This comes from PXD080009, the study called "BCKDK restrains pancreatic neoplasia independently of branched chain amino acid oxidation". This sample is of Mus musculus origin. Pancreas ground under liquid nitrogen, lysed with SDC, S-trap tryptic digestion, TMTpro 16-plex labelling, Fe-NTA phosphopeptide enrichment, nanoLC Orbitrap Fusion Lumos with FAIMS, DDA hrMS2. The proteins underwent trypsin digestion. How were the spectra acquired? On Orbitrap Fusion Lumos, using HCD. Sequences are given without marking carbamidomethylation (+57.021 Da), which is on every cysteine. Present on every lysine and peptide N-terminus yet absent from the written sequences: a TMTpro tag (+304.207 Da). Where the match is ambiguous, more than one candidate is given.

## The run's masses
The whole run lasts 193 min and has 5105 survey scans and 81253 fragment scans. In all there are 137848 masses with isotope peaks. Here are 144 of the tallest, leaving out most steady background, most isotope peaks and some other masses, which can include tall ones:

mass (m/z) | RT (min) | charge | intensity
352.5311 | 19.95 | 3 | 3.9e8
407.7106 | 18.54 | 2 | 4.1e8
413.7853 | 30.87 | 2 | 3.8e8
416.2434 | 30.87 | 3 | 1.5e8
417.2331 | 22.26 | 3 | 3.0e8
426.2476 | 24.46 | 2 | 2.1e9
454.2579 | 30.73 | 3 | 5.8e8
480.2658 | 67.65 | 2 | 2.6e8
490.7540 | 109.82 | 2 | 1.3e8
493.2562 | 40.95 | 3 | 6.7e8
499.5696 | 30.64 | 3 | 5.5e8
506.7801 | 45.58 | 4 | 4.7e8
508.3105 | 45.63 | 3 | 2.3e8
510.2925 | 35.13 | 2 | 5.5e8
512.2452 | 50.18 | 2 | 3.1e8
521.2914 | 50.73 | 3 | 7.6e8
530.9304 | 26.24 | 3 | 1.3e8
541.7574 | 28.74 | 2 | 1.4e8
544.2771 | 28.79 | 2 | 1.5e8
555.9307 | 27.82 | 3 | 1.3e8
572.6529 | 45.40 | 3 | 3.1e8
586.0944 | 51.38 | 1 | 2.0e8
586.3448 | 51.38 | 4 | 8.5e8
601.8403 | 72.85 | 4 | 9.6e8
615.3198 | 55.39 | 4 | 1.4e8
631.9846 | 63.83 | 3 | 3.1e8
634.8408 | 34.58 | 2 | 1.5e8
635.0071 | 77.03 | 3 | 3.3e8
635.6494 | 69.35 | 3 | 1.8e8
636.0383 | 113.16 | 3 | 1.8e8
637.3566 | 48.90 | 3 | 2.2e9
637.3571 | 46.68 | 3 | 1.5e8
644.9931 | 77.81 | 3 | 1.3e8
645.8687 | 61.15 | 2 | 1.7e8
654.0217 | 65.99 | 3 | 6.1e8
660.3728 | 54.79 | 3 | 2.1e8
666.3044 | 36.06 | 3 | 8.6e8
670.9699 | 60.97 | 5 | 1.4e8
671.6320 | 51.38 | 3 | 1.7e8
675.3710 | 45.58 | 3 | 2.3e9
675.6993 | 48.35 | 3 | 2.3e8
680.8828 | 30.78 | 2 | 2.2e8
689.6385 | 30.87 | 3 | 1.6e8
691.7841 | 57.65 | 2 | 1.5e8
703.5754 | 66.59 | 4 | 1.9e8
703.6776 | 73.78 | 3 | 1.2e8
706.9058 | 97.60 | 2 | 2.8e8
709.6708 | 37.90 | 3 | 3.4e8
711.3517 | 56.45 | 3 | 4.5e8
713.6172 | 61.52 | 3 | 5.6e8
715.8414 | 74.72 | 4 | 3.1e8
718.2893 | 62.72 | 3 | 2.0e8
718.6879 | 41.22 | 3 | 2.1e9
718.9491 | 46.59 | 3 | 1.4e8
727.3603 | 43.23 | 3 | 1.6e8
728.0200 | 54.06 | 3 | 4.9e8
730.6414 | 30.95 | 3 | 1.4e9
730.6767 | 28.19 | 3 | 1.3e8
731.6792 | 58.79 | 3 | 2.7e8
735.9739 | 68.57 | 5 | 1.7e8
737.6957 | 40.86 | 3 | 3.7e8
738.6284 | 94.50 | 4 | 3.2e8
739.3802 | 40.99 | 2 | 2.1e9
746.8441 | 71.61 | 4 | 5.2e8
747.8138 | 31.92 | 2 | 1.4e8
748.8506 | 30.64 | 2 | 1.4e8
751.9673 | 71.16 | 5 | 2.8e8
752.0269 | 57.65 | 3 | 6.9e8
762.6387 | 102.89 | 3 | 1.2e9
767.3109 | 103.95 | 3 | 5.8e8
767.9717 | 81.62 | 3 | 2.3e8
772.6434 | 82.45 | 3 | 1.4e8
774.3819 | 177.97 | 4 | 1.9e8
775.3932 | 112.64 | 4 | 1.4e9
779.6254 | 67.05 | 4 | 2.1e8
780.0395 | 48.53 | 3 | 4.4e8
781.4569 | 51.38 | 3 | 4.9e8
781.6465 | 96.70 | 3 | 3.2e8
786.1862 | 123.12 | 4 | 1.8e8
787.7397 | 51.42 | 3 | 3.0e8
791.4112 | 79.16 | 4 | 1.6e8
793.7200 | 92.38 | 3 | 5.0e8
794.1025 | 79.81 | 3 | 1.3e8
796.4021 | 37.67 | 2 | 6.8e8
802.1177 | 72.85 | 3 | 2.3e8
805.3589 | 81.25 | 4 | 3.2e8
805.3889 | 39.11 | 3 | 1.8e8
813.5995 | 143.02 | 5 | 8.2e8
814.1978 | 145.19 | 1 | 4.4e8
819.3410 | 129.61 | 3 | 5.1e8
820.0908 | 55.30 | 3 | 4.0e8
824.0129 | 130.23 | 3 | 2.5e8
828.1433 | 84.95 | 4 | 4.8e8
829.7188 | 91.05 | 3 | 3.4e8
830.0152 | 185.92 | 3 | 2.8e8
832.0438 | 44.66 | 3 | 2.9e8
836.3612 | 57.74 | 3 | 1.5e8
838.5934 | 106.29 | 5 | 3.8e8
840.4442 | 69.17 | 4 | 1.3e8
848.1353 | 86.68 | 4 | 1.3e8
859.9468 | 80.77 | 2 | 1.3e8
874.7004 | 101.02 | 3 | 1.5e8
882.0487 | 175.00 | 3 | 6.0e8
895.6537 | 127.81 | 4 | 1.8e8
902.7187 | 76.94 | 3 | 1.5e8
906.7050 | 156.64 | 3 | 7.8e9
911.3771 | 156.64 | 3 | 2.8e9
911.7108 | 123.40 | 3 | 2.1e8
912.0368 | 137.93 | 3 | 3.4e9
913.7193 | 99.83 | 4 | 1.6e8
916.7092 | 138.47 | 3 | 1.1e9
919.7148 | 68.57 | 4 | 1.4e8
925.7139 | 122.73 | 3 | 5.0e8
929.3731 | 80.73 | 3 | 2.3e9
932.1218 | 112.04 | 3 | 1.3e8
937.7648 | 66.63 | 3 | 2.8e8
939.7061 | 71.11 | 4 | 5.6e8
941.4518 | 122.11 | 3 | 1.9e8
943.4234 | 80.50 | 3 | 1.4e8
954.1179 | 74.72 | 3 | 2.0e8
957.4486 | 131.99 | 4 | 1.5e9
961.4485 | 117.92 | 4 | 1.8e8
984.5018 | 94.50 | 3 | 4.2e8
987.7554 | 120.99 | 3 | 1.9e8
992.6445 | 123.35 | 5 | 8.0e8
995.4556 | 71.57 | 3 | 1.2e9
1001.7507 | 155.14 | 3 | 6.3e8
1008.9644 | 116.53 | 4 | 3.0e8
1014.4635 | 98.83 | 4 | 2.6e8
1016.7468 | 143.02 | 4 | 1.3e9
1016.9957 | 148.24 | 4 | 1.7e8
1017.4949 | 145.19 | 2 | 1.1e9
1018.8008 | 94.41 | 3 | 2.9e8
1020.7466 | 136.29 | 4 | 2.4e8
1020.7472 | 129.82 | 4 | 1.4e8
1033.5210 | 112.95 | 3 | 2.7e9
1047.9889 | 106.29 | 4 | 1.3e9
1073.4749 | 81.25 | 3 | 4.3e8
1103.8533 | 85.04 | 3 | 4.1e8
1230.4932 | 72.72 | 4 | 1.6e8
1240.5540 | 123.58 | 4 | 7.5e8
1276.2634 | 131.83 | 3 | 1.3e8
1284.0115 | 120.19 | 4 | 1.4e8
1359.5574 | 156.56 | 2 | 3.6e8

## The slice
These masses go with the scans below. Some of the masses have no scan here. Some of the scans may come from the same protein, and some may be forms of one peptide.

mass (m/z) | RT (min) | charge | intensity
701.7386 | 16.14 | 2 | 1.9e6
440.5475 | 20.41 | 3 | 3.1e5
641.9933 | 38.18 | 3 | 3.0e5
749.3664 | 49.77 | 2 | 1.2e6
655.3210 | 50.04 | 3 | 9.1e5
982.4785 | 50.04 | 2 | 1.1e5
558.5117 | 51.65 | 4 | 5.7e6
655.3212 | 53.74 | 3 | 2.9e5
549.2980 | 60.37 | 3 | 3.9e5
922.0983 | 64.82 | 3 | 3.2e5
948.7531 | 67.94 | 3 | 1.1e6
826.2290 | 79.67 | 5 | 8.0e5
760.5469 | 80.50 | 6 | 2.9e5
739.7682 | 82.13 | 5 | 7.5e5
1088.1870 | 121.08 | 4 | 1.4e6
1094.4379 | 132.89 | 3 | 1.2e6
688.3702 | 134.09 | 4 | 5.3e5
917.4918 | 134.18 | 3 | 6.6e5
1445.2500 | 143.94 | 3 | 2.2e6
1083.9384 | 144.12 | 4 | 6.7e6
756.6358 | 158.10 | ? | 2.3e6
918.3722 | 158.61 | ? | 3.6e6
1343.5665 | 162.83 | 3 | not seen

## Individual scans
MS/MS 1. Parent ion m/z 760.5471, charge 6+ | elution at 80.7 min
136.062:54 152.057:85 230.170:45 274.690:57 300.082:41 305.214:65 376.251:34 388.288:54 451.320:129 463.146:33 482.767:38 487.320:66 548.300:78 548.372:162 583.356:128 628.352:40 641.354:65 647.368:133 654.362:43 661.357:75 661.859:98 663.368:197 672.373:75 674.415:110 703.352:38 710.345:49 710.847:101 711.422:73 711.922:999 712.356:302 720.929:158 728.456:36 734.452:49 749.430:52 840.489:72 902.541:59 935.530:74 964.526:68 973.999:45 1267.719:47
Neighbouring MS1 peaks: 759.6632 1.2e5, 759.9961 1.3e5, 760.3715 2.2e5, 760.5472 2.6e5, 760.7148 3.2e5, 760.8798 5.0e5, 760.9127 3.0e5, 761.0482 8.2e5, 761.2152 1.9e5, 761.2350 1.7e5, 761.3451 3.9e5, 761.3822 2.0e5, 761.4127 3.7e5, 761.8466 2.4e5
Assignments:
y1 +K: 451.320
y2 +P: 548.372
y2++: 274.690
y11++: 628.352
b1 +A: 376.251
b13-H3PO4++: 973.999
cleaved tag: 305.214
Peptide call: AEPEKS(+79.97)EGAAEEQPEPAPAPEQEAAAPGPAAGGEAPK 0.60
Source protein: Brain acid soluble protein 1 (Basp1, Q91XV3), if the peptide is right

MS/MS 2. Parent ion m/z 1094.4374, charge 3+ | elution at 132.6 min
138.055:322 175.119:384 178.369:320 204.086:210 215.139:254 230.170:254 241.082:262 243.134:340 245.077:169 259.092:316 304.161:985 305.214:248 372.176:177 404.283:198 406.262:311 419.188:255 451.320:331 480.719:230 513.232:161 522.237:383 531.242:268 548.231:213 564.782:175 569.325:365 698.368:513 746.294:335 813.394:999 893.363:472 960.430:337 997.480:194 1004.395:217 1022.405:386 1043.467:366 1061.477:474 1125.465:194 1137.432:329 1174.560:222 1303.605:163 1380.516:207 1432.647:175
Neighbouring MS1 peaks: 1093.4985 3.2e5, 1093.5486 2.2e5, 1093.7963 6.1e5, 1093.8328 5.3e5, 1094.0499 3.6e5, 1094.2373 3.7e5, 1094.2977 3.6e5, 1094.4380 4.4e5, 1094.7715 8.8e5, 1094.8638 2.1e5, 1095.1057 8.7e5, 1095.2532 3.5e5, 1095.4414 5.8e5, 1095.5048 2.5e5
Assignments:
y1 +R: 175.119
y2 +E: 304.161
y3 +D: 419.188
y4 +E: 548.231
b1 +T: 406.262
b2 +Y: 569.325
b3 +E: 698.368
b4 +D: 813.394
b5 +M(+15.99): 960.430
b6 +T: 1061.477
b7 +L: 1174.560
b8 +E: 1303.605
b9 +E: 1432.647
y6-H3PO4: 746.294
y7-H3PO4: 893.363
y8-H3PO4: 1022.405
y9-H3PO4: 1137.432
y11-H3PO4: 1380.516
b6-CH4SO: 997.480
b6-H2O: 1043.467
int(TL): 215.139
int(EE-H2O): 241.082
int(LE): 243.134
int(ED): 245.077
int(EE): 259.092
int(LEE): 372.176
cleaved tag: 305.214
Peptide call: TYEDM(+15.99)TLEELEENEDEFS(+79.97)EEDER 0.99
Source protein: Phosducin-like protein 3 (Pdcl3, Q8BVF2)

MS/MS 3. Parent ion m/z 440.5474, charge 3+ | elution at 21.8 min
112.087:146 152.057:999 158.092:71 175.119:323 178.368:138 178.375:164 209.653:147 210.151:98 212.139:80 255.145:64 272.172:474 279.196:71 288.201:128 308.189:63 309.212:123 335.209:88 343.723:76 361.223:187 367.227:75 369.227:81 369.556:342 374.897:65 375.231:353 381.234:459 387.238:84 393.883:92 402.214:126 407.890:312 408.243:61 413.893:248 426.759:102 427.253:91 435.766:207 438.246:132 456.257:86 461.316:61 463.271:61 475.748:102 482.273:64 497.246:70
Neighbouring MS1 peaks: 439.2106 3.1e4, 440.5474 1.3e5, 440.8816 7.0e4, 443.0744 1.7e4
Assignments: no assignments
Peptide call: unassigned

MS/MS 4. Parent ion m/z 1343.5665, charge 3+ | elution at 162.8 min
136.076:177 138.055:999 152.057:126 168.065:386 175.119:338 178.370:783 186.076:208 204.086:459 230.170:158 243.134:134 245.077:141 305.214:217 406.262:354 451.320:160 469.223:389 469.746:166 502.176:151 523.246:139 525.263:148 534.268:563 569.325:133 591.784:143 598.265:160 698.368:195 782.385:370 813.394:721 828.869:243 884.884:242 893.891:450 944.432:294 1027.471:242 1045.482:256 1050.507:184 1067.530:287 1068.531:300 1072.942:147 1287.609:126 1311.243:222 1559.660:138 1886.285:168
Relative to scan 2, the neutral mass is about 747.39 Da heavier. The peaks in common include scan 2's b1, b2, b3, b4 and y1.
Assignments:
y1 +R: 175.119
y3 +MY: 469.223
y4 +E: 598.265
y6 +AI: 782.385
y7++ +R: 469.746
y8 +E: 1067.530
y8++: 534.268
y9++ +D: 591.784
b1 +T: 406.262
b2 +Y: 569.325
b3 +E: 698.368
b4 +D: 813.394
b5 +M: 944.432
b6 +T: 1045.482
b8 +LE: 1287.609
y8-NH3: 1050.507
y8-H2O++: 525.263
y13-H3PO4++: 828.869
y25-H3PO4++: 1559.660
b6-H2O: 1027.471
int(LE): 243.134
int(ED): 245.077
int(EENE): 502.176
immonium Y: 136.076
cleaved tag: 305.214
y8 M+1: 1068.531
Peptide call: TYEDMTLEELEENEDEFS(+79.97)EEDERAIEMYR 0.99
Source protein: Phosducin-like protein 3 (Pdcl3, Q8BVF2)

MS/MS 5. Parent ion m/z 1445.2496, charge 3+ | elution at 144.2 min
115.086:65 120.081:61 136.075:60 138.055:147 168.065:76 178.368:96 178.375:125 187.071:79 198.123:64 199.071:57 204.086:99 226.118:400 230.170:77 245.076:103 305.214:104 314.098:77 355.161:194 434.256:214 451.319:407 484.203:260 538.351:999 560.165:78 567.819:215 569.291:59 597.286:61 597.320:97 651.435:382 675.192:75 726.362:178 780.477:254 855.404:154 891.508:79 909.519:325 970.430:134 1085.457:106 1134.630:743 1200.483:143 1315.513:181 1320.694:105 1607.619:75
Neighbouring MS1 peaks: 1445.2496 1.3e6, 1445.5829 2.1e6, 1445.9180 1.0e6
Assignments:
y1 +K: 451.319
y2 +S: 538.351
y3 +I: 651.435
y4 +E: 780.477
y5 +E: 909.519
y7 +PQ: 1134.630
y7++: 567.819
y9 +GE: 1320.694
b1 +E: 434.256
b2 +Y: 597.320
b3 +E: 726.362
b4 +E: 855.404
b5 +D: 970.430
b6 +D: 1085.457
b7 +D: 1200.483
b8 +D: 1315.513
b10 +EY: 1607.619
y5-H2O: 891.508
int(EG): 187.071
int(PQ-CO): 198.123
int(PQ): 226.118
int(ED): 245.076
int(EPQ): 355.161
int(EPQE): 484.203
int(PQEEI): 597.286
immonium F: 120.081
immonium Y: 136.075
cleaved tag: 305.214
Peptide call: EYEEDDDDEYDS(+79.97)EMDDFIEDEGEPQEEISK at M+1 0.95
Source protein: Protein SPT2 homolog (Spty2d1, Q68FG3)

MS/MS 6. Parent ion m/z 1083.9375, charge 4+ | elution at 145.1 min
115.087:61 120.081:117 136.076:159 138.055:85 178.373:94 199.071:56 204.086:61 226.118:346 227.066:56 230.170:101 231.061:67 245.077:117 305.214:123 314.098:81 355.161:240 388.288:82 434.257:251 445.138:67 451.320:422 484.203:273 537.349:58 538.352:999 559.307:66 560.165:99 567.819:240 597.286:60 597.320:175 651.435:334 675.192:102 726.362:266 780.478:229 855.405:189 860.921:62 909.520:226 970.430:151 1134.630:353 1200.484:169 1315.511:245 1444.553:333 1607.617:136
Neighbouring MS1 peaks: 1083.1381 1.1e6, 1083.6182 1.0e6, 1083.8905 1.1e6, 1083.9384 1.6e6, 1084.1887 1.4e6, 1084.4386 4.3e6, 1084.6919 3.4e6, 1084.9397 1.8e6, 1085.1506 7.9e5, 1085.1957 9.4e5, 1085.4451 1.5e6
Assignments:
y1 +K: 451.320
y2 +S: 538.352
y3 +I: 651.435
y4 +E: 780.478
y5 +E: 909.520
y7 +PQ: 1134.630
y7++: 567.819
b1 +E: 434.257
b2 +Y: 597.320
b3 +E: 726.362
b4 +E: 855.405
b5 +D: 970.430
b7 +DD: 1200.484
b8 +D: 1315.511
b9 +E: 1444.553
b10 +Y: 1607.617
y7-NH3++: 559.307
int(PQ): 226.118
int(ED-H2O): 227.066
int(DD): 231.061
int(ED): 245.077
int(EPQ): 355.161
int(EPQE): 484.203
int(PQEEI): 597.286
immonium F: 120.081
immonium Y: 136.076
cleaved tag: 305.214
Peptide call: EYEEDDDDEYDS(+79.97)EMDDFIEDEGEPQEEISK 0.98
Source protein: Protein SPT2 homolog (Spty2d1, Q68FG3)

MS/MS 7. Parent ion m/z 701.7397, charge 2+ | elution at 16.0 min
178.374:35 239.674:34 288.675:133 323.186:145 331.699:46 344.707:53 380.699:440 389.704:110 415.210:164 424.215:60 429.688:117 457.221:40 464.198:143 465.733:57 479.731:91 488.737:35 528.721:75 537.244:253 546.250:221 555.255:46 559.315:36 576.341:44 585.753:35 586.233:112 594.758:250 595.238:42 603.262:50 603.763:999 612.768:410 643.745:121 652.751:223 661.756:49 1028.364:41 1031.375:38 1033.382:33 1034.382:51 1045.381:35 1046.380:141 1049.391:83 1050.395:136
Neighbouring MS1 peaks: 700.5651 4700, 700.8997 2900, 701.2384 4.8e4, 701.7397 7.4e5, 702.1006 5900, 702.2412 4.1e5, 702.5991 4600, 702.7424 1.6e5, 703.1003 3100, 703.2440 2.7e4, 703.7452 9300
Assignments:
b2 +RD: 576.341
b4++ +S(+79.97)D: 429.688
b2-NH3: 559.315
b4-H3PO4++: 380.699
b5-H3PO4++: 464.198
b6-H3PO4++: 528.721
b7-H3PO4++: 586.233
precursor-H3PO4++: 652.751
Peptide call: RDS(+79.97)DS(+79.97)EDD 0.99
Source protein: Phosducin-like protein 3 (Pdcl3, Q8BVF2)

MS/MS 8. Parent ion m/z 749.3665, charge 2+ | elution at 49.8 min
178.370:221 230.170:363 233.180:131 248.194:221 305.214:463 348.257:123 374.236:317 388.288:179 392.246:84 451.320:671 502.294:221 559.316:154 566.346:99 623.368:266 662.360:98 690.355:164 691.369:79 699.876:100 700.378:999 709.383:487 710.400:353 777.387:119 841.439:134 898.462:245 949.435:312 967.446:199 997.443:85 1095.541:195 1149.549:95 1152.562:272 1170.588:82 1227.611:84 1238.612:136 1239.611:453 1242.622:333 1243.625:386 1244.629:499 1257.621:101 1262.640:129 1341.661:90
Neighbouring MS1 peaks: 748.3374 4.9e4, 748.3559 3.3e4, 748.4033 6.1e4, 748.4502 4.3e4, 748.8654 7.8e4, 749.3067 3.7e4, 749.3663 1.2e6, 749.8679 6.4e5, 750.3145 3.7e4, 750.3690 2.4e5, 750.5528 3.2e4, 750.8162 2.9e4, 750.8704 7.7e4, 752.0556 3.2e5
Assignments:
y1 +K: 451.320
y2 +D: 566.346
y3 +G: 623.368
y4 +S: 710.400
y5 +M: 841.439
y6 +G: 898.462
b2-H3PO4: 502.294
b3-H3PO4: 559.316
b4-H3PO4: 690.355
b5-H3PO4: 777.387
b7-H3PO4: 949.435
precursor-H3PO4++: 700.378
cleaved tag: 305.214
Peptide call: S(+79.97)QGMSGDK 0.99
Source protein: Plakophilin-3 (Pkp3, Q9QY23)

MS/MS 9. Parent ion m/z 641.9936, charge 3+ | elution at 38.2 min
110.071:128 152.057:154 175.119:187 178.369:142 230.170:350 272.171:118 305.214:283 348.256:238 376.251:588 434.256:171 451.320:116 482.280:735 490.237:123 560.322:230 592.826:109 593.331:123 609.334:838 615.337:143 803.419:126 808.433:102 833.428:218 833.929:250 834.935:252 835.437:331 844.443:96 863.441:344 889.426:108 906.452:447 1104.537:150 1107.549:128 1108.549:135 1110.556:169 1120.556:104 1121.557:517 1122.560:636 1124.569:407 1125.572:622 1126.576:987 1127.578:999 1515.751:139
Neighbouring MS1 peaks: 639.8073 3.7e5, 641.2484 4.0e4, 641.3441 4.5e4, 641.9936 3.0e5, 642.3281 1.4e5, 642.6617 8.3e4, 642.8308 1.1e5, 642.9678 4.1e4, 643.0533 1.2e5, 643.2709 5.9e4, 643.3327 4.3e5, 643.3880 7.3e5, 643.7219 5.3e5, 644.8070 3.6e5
Assignments:
y1 +K: 451.320
y6++: 482.280
b1 +E: 434.256
b6-H3PO4: 863.441
precursor-H3PO4+++: 609.334
cleaved tag: 305.214
Peptide call: ETS(+79.97)SATPGRDSK 0.15; alternatively ET(+79.97)SSATPGRDSK 0.10; alternatively ETSS(+79.97)ATPGRDSK 0.05
The fragments leave the site open.
Source protein: AF4/FMR2 family member 4 (Aff4, Q9ESC8), if the peptide is right

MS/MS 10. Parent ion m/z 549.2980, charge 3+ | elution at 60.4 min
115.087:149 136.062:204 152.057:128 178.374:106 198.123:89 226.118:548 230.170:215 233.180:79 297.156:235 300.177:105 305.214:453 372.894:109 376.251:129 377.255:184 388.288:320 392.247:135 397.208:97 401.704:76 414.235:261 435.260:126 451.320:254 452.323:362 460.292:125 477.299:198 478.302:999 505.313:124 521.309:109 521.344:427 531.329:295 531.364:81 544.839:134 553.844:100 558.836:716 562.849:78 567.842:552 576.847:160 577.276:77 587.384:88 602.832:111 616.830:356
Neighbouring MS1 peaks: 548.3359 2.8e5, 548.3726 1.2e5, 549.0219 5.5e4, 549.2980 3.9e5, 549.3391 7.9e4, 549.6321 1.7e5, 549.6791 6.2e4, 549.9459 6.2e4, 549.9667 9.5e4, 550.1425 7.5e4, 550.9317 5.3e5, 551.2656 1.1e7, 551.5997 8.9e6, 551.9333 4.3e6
Assignments:
y4: 414.235
b1 +S: 392.247
b6++: 616.830
y4-NH3: 397.208
b6-H3PO4++: 567.842
cleaved tag: 305.214
Peptide call: SSS(+79.97)PGKPQAV 0.25; alternatively SS(+79.97)SPGKPQAV 0.10
The fragments leave the site open.
Source protein: AF4/FMR2 family member 4 (Aff4, Q9ESC8), if the peptide is right

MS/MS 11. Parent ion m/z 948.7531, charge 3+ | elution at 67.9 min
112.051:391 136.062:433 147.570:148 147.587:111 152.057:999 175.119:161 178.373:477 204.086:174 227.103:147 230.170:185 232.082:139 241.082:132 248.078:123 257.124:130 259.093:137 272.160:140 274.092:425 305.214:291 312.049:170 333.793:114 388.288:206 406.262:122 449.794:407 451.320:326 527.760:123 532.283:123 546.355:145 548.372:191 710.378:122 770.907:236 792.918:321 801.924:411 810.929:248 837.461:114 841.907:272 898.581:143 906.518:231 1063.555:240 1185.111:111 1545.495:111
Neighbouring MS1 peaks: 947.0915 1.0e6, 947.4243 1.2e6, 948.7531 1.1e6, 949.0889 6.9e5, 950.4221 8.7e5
Assignments:
y1 +K: 451.320
y5: 837.461
y7 +PE: 1063.555
y7++: 532.283
cleaved tag: 305.214
Peptide call: AGEAS(+79.97)AES(+79.97)TGAADGAAPEEGEAK 0.40; alternatively AGEAS(+79.97)AEST(+79.97)GAADGAAPEEGEAK 0.15
The fragments leave the site open.
Source protein: Brain acid soluble protein 1 (Basp1, Q91XV3), if the peptide is right

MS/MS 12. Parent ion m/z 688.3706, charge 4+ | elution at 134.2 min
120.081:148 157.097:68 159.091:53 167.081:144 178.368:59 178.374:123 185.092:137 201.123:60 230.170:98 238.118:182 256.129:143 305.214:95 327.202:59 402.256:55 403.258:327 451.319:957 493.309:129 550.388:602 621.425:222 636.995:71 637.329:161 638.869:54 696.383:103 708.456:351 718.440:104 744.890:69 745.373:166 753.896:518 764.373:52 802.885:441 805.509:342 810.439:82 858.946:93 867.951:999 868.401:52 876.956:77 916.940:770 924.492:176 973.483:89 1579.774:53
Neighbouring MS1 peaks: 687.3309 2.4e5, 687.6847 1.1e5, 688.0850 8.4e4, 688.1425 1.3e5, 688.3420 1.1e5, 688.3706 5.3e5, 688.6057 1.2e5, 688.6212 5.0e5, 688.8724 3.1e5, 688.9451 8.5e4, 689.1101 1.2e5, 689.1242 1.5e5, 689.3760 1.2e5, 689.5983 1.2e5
Assignments:
y1 +K: 451.319
y2 +V: 550.388
y3 +A: 621.425
y4 +S: 708.456
y5 +P: 805.509
y5++: 403.258
b4++: 402.256
b10++: 745.373
b11++ +D: 802.885
b13++ +ID: 916.940
b14++ +L: 973.483
b6-H3PO4++: 493.309
b9-H3PO4++: 638.869
b10-H3PO4++: 696.383
b11-H3PO4++: 753.896
b12-H3PO4++: 810.439
b13-H3PO4++: 867.951
b14-H3PO4++: 924.492
int(PS-CO): 157.097
int(PS-H2O): 167.081
int(PS): 185.092
int(PSA-H2O): 238.118
int(PSA): 256.129
immonium F: 120.081
cleaved tag: 305.214
Peptide call: TLQRLS(+79.97)SGFDDIDLPSAVK 0.85; alternatively T(+79.97)LQRLSSGFDDIDLPSAVK 0.10
The fragments leave the site open.
Source protein: Plakophilin-3 (Pkp3, Q9QY23)

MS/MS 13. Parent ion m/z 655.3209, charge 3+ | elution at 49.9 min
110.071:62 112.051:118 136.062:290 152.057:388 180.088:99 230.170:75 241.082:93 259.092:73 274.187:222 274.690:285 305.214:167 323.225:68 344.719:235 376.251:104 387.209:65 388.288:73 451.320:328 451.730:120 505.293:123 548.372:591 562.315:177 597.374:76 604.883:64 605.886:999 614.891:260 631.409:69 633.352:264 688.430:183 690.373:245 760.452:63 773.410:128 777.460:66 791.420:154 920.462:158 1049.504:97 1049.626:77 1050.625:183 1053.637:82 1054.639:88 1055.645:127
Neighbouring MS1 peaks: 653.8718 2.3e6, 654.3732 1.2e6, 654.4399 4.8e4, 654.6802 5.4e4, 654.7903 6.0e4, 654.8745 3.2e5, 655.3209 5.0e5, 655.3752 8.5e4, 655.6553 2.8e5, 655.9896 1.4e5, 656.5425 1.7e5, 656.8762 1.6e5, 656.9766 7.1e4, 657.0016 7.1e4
Assignments:
y1 +K: 451.320
y2 +P: 548.372
y2++: 274.690
b1 +A: 376.251
b2 +E: 505.293
b3 +G: 562.315
b4 +A: 633.352
b5 +G: 690.373
b6 +T: 791.420
b7 +E: 920.462
b8 +E: 1049.504
y3-H3PO4: 631.409
y4-H3PO4: 688.430
y4-H3PO4++: 344.719
b6-H2O: 773.410
int(EE-H2O): 241.082
int(EE): 259.092
cleaved tag: 305.214
Peptide call: AEGAGTEEEGT(+79.97)PK 0.99
Source protein: Brain acid soluble protein 1 (Basp1, Q91XV3)

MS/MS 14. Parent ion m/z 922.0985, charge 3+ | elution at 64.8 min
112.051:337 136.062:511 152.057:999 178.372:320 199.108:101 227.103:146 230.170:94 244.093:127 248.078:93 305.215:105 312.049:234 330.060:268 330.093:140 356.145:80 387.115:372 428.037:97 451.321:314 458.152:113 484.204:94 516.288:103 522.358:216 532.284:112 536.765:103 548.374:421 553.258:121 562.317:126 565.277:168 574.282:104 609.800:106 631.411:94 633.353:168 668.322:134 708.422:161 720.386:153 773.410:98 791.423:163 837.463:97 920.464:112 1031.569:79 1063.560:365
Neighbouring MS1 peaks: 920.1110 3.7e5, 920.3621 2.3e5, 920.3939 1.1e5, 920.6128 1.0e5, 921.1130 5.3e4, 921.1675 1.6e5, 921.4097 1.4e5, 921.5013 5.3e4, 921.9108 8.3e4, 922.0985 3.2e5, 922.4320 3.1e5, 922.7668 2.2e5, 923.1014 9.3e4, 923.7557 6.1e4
Assignments:
y1 +K: 451.321
y2 +A: 522.358
y4 +GE: 708.422
y5 +E: 837.463
y7 +PE: 1063.560
y7++: 532.284
b3 +AGE: 562.317
b4 +A: 633.353
b5 +S: 720.386
b6 +A: 791.423
b7 +E: 920.464
b6-H2O: 773.410
int(ADG): 244.093
int(PEE): 356.145
cleaved tag: 305.215
Peptide call: AGEASAES(+79.97)TGAADGAAPEEGEAK 0.70; alternatively AGEASAEST(+79.97)GAADGAAPEEGEAK 0.15
The fragments leave the site open.
Source protein: Brain acid soluble protein 1 (Basp1, Q91XV3)

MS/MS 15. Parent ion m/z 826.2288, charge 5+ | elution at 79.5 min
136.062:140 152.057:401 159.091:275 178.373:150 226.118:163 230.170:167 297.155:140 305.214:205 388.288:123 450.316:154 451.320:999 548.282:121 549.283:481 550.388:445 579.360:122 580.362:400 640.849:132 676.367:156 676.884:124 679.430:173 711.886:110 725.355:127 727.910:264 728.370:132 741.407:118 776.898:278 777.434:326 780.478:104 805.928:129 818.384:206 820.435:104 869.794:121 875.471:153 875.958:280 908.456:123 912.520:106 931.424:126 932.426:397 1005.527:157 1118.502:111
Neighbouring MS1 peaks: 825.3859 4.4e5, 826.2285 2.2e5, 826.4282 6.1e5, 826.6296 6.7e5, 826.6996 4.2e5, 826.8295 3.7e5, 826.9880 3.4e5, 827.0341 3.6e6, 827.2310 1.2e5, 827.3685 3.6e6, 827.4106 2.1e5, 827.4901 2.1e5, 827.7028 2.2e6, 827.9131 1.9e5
Assignments:
y1 +K: 451.320
y2 +V: 550.388
y3 +E: 679.430
y4 +T: 780.478
b8++: 676.884
b9++ +E: 741.407
b10++ +E: 805.928
b17+++: 908.456
b12-H3PO4++: 875.958
int(PQA): 297.155
cleaved tag: 305.214
Peptide call: KAEGAGTEEEGT(+79.97)PKESEPQAAADATEVK 0.75; alternatively KAEGAGTEEEGTPKES(+79.97)EPQAAADATEVK 0.10
The fragments leave the site open.
Source protein: Brain acid soluble protein 1 (Basp1, Q91XV3)

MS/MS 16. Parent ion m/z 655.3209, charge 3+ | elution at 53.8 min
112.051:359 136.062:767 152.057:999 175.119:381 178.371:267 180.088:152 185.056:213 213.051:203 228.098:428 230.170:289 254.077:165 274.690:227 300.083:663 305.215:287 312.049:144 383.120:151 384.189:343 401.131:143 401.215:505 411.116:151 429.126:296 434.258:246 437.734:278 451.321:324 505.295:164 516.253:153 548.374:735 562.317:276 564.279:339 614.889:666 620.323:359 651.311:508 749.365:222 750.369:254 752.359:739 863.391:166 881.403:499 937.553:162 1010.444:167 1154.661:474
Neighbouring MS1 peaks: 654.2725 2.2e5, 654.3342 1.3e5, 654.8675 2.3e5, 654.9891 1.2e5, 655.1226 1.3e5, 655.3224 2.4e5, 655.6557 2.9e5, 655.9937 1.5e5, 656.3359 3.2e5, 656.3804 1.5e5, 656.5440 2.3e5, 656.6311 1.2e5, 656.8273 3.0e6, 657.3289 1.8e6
The same precursor as scan 13, but 4 min later. A modification may sit on another residue here, which would move the fragments between the two sites. The peaks in common include that scan's b2, b3, y1, y2 and y2++.
Assignments:
y1 +K: 451.321
y2 +P: 548.374
y2++: 274.690
b2 +AE: 505.295
b3 +G: 562.317
cleaved tag: 305.215
Peptide call: AEGAGT(+79.97)EEEGTPK 0.75; alternatively AEGAGTEEEGT(+79.97)PK 0.15
The fragments leave the site open.
Source protein: Brain acid soluble protein 1 (Basp1, Q91XV3)

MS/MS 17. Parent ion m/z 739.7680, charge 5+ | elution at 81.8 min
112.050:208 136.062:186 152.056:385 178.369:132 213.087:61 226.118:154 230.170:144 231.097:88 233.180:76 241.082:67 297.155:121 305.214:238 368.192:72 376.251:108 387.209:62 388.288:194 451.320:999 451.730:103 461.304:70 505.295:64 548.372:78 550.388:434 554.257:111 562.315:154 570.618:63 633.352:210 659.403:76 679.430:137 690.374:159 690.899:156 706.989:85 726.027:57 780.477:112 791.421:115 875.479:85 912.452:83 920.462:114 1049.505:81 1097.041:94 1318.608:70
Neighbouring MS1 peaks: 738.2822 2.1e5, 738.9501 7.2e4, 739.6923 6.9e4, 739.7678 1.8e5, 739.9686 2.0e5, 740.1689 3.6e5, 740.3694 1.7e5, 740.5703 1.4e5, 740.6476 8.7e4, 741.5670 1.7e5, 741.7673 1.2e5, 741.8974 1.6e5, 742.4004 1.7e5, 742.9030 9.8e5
Against scan 13, the neutral mass is about 1730.86 Da heavier. Recurring here: that scan's b2, b3, b4, b5, b6, b7, b8 and y1.
Assignments:
y1 +K: 451.320
y2 +V: 550.388
y3 +E: 679.430
y4 +T: 780.477
b1 +A: 376.251
b2 +E: 505.295
b3 +G: 562.315
b4 +A: 633.352
b5 +G: 690.374
b6 +T: 791.421
b7 +E: 920.462
b8 +E: 1049.505
b11-H3PO4: 1318.608
b16-H3PO4++: 1097.041
int(TE-H2O): 213.087
int(PQ): 226.118
int(TE): 231.097
int(PQA): 297.155
int(PQAA): 368.192
int(PQAAAD): 554.257
int(PKE): 659.403
int(PKESE): 875.479
cleaved tag: 305.214
Peptide call: AEGAGTEEEGT(+79.97)PKESEPQAAADATEVK 0.85; alternatively AEGAGTEEEGTPKES(+79.97)EPQAAADATEVK 0.15
The fragments leave the site open.
Source protein: Brain acid soluble protein 1 (Basp1, Q91XV3)

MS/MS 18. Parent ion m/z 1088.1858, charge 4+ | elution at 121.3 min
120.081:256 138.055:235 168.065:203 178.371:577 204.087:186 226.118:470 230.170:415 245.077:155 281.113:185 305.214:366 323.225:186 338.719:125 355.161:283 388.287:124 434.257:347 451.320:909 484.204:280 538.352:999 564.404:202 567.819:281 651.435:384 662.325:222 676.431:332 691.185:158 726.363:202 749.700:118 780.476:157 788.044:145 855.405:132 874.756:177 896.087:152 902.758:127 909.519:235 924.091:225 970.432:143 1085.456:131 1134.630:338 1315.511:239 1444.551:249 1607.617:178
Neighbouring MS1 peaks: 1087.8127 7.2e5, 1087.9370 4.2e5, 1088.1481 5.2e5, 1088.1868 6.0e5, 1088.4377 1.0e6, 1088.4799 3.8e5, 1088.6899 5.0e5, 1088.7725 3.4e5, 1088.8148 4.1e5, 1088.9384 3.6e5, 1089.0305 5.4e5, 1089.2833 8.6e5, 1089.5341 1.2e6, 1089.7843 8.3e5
Assignments:
y1 +K: 451.320
y2 +S: 538.352
y3 +I: 651.435
y4 +E: 780.476
y5 +E: 909.519
y7 +PQ: 1134.630
y7++: 567.819
b1 +E: 434.257
b3 +YE: 726.363
b4 +E: 855.405
b5 +D: 970.432
b6 +D: 1085.456
b8 +DD: 1315.511
b9 +E: 1444.551
b10 +Y: 1607.617
int(PQ): 226.118
int(ED): 245.077
int(EPQ): 355.161
int(EPQE): 484.204
immonium F: 120.081
cleaved tag: 305.214
Peptide call: EYEEDDDDEYDS(+79.97)EM(+15.99)DDFIEDEGEPQEEISK at M+1 0.85
Source protein: Protein SPT2 homolog (Spty2d1, Q68FG3)

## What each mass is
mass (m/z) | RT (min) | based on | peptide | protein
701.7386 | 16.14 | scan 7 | RDS(+79.97)DS(+79.97)EDD | Pdcl3
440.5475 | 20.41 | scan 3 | not assigned | -
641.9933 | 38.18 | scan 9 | ETS(+79.97)SATPGRDSK (only a guess) | Aff4, if the peptide is right
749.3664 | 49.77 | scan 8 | S(+79.97)QGMSGDK | Pkp3
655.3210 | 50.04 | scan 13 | AEGAGTEEEGT(+79.97)PK | Basp1
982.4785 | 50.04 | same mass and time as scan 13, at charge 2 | AEGAGTEEEGT(+79.97)PK | Basp1
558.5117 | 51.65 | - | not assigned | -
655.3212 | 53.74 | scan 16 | AEGAGT(+79.97)EEEGTPK (site uncertain) | Basp1
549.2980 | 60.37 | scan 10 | SSS(+79.97)PGKPQAV (only a guess) | Aff4, if the peptide is right
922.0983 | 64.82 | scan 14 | AGEASAES(+79.97)TGAADGAAPEEGEAK (site uncertain) | Basp1
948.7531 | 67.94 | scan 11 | AGEAS(+79.97)AES(+79.97)TGAADGAAPEEGEAK (only a guess) | Basp1, if the peptide is right
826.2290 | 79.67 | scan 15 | KAEGAGTEEEGT(+79.97)PKESEPQAAADATEVK (site uncertain) | Basp1
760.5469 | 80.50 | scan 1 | AEPEKS(+79.97)EGAAEEQPEPAPAPEQEAAAPGPAAGGEAPK (uncertain) | Basp1, if the peptide is right
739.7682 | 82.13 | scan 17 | AEGAGTEEEGT(+79.97)PKESEPQAAADATEVK (site uncertain) | Basp1
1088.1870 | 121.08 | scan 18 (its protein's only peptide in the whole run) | EYEEDDDDEYDS(+79.97)EM(+15.99)DDFIEDEGEPQEEISK at M+1 | Spty2d1 (rests on one peptide)
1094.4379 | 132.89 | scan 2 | TYEDM(+15.99)TLEELEENEDEFS(+79.97)EEDER | Pdcl3
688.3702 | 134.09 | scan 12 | TLQRLS(+79.97)SGFDDIDLPSAVK (site uncertain) | Pkp3
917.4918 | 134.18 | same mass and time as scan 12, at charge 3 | TLQRLS(+79.97)SGFDDIDLPSAVK (site uncertain) | Pkp3
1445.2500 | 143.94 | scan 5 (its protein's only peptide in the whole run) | EYEEDDDDEYDS(+79.97)EMDDFIEDEGEPQEEISK at M+1 | Spty2d1 (rests on one peptide)
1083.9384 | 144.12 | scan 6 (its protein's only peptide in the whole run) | EYEEDDDDEYDS(+79.97)EMDDFIEDEGEPQEEISK | Spty2d1 (rests on one peptide)
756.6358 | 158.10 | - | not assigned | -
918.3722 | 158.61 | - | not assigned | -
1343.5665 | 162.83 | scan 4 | TYEDMTLEELEENEDEFS(+79.97)EEDERAIEMYR | Pdcl3

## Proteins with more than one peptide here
- Scans 2, 4 and 7: 3 peptides of Phosducin-like protein 3 (Pdcl3, Q8BVF2). These scans cover residues 48-76 and 233-240 of its 240 residues.
- Scans 8 and 12: 2 peptides of Plakophilin-3 (Pkp3, Q9QY23). These scans cover residues 95-102 and 308-326 of its 797 residues.
- Scans 13, 14, 15, 16 and 17: 4 peptides of Brain acid soluble protein 1 (Basp1, Q91XV3). These scans cover residues 25-52 and 124-146 of its 226 residues. Scans 1 and 11 may belong here too.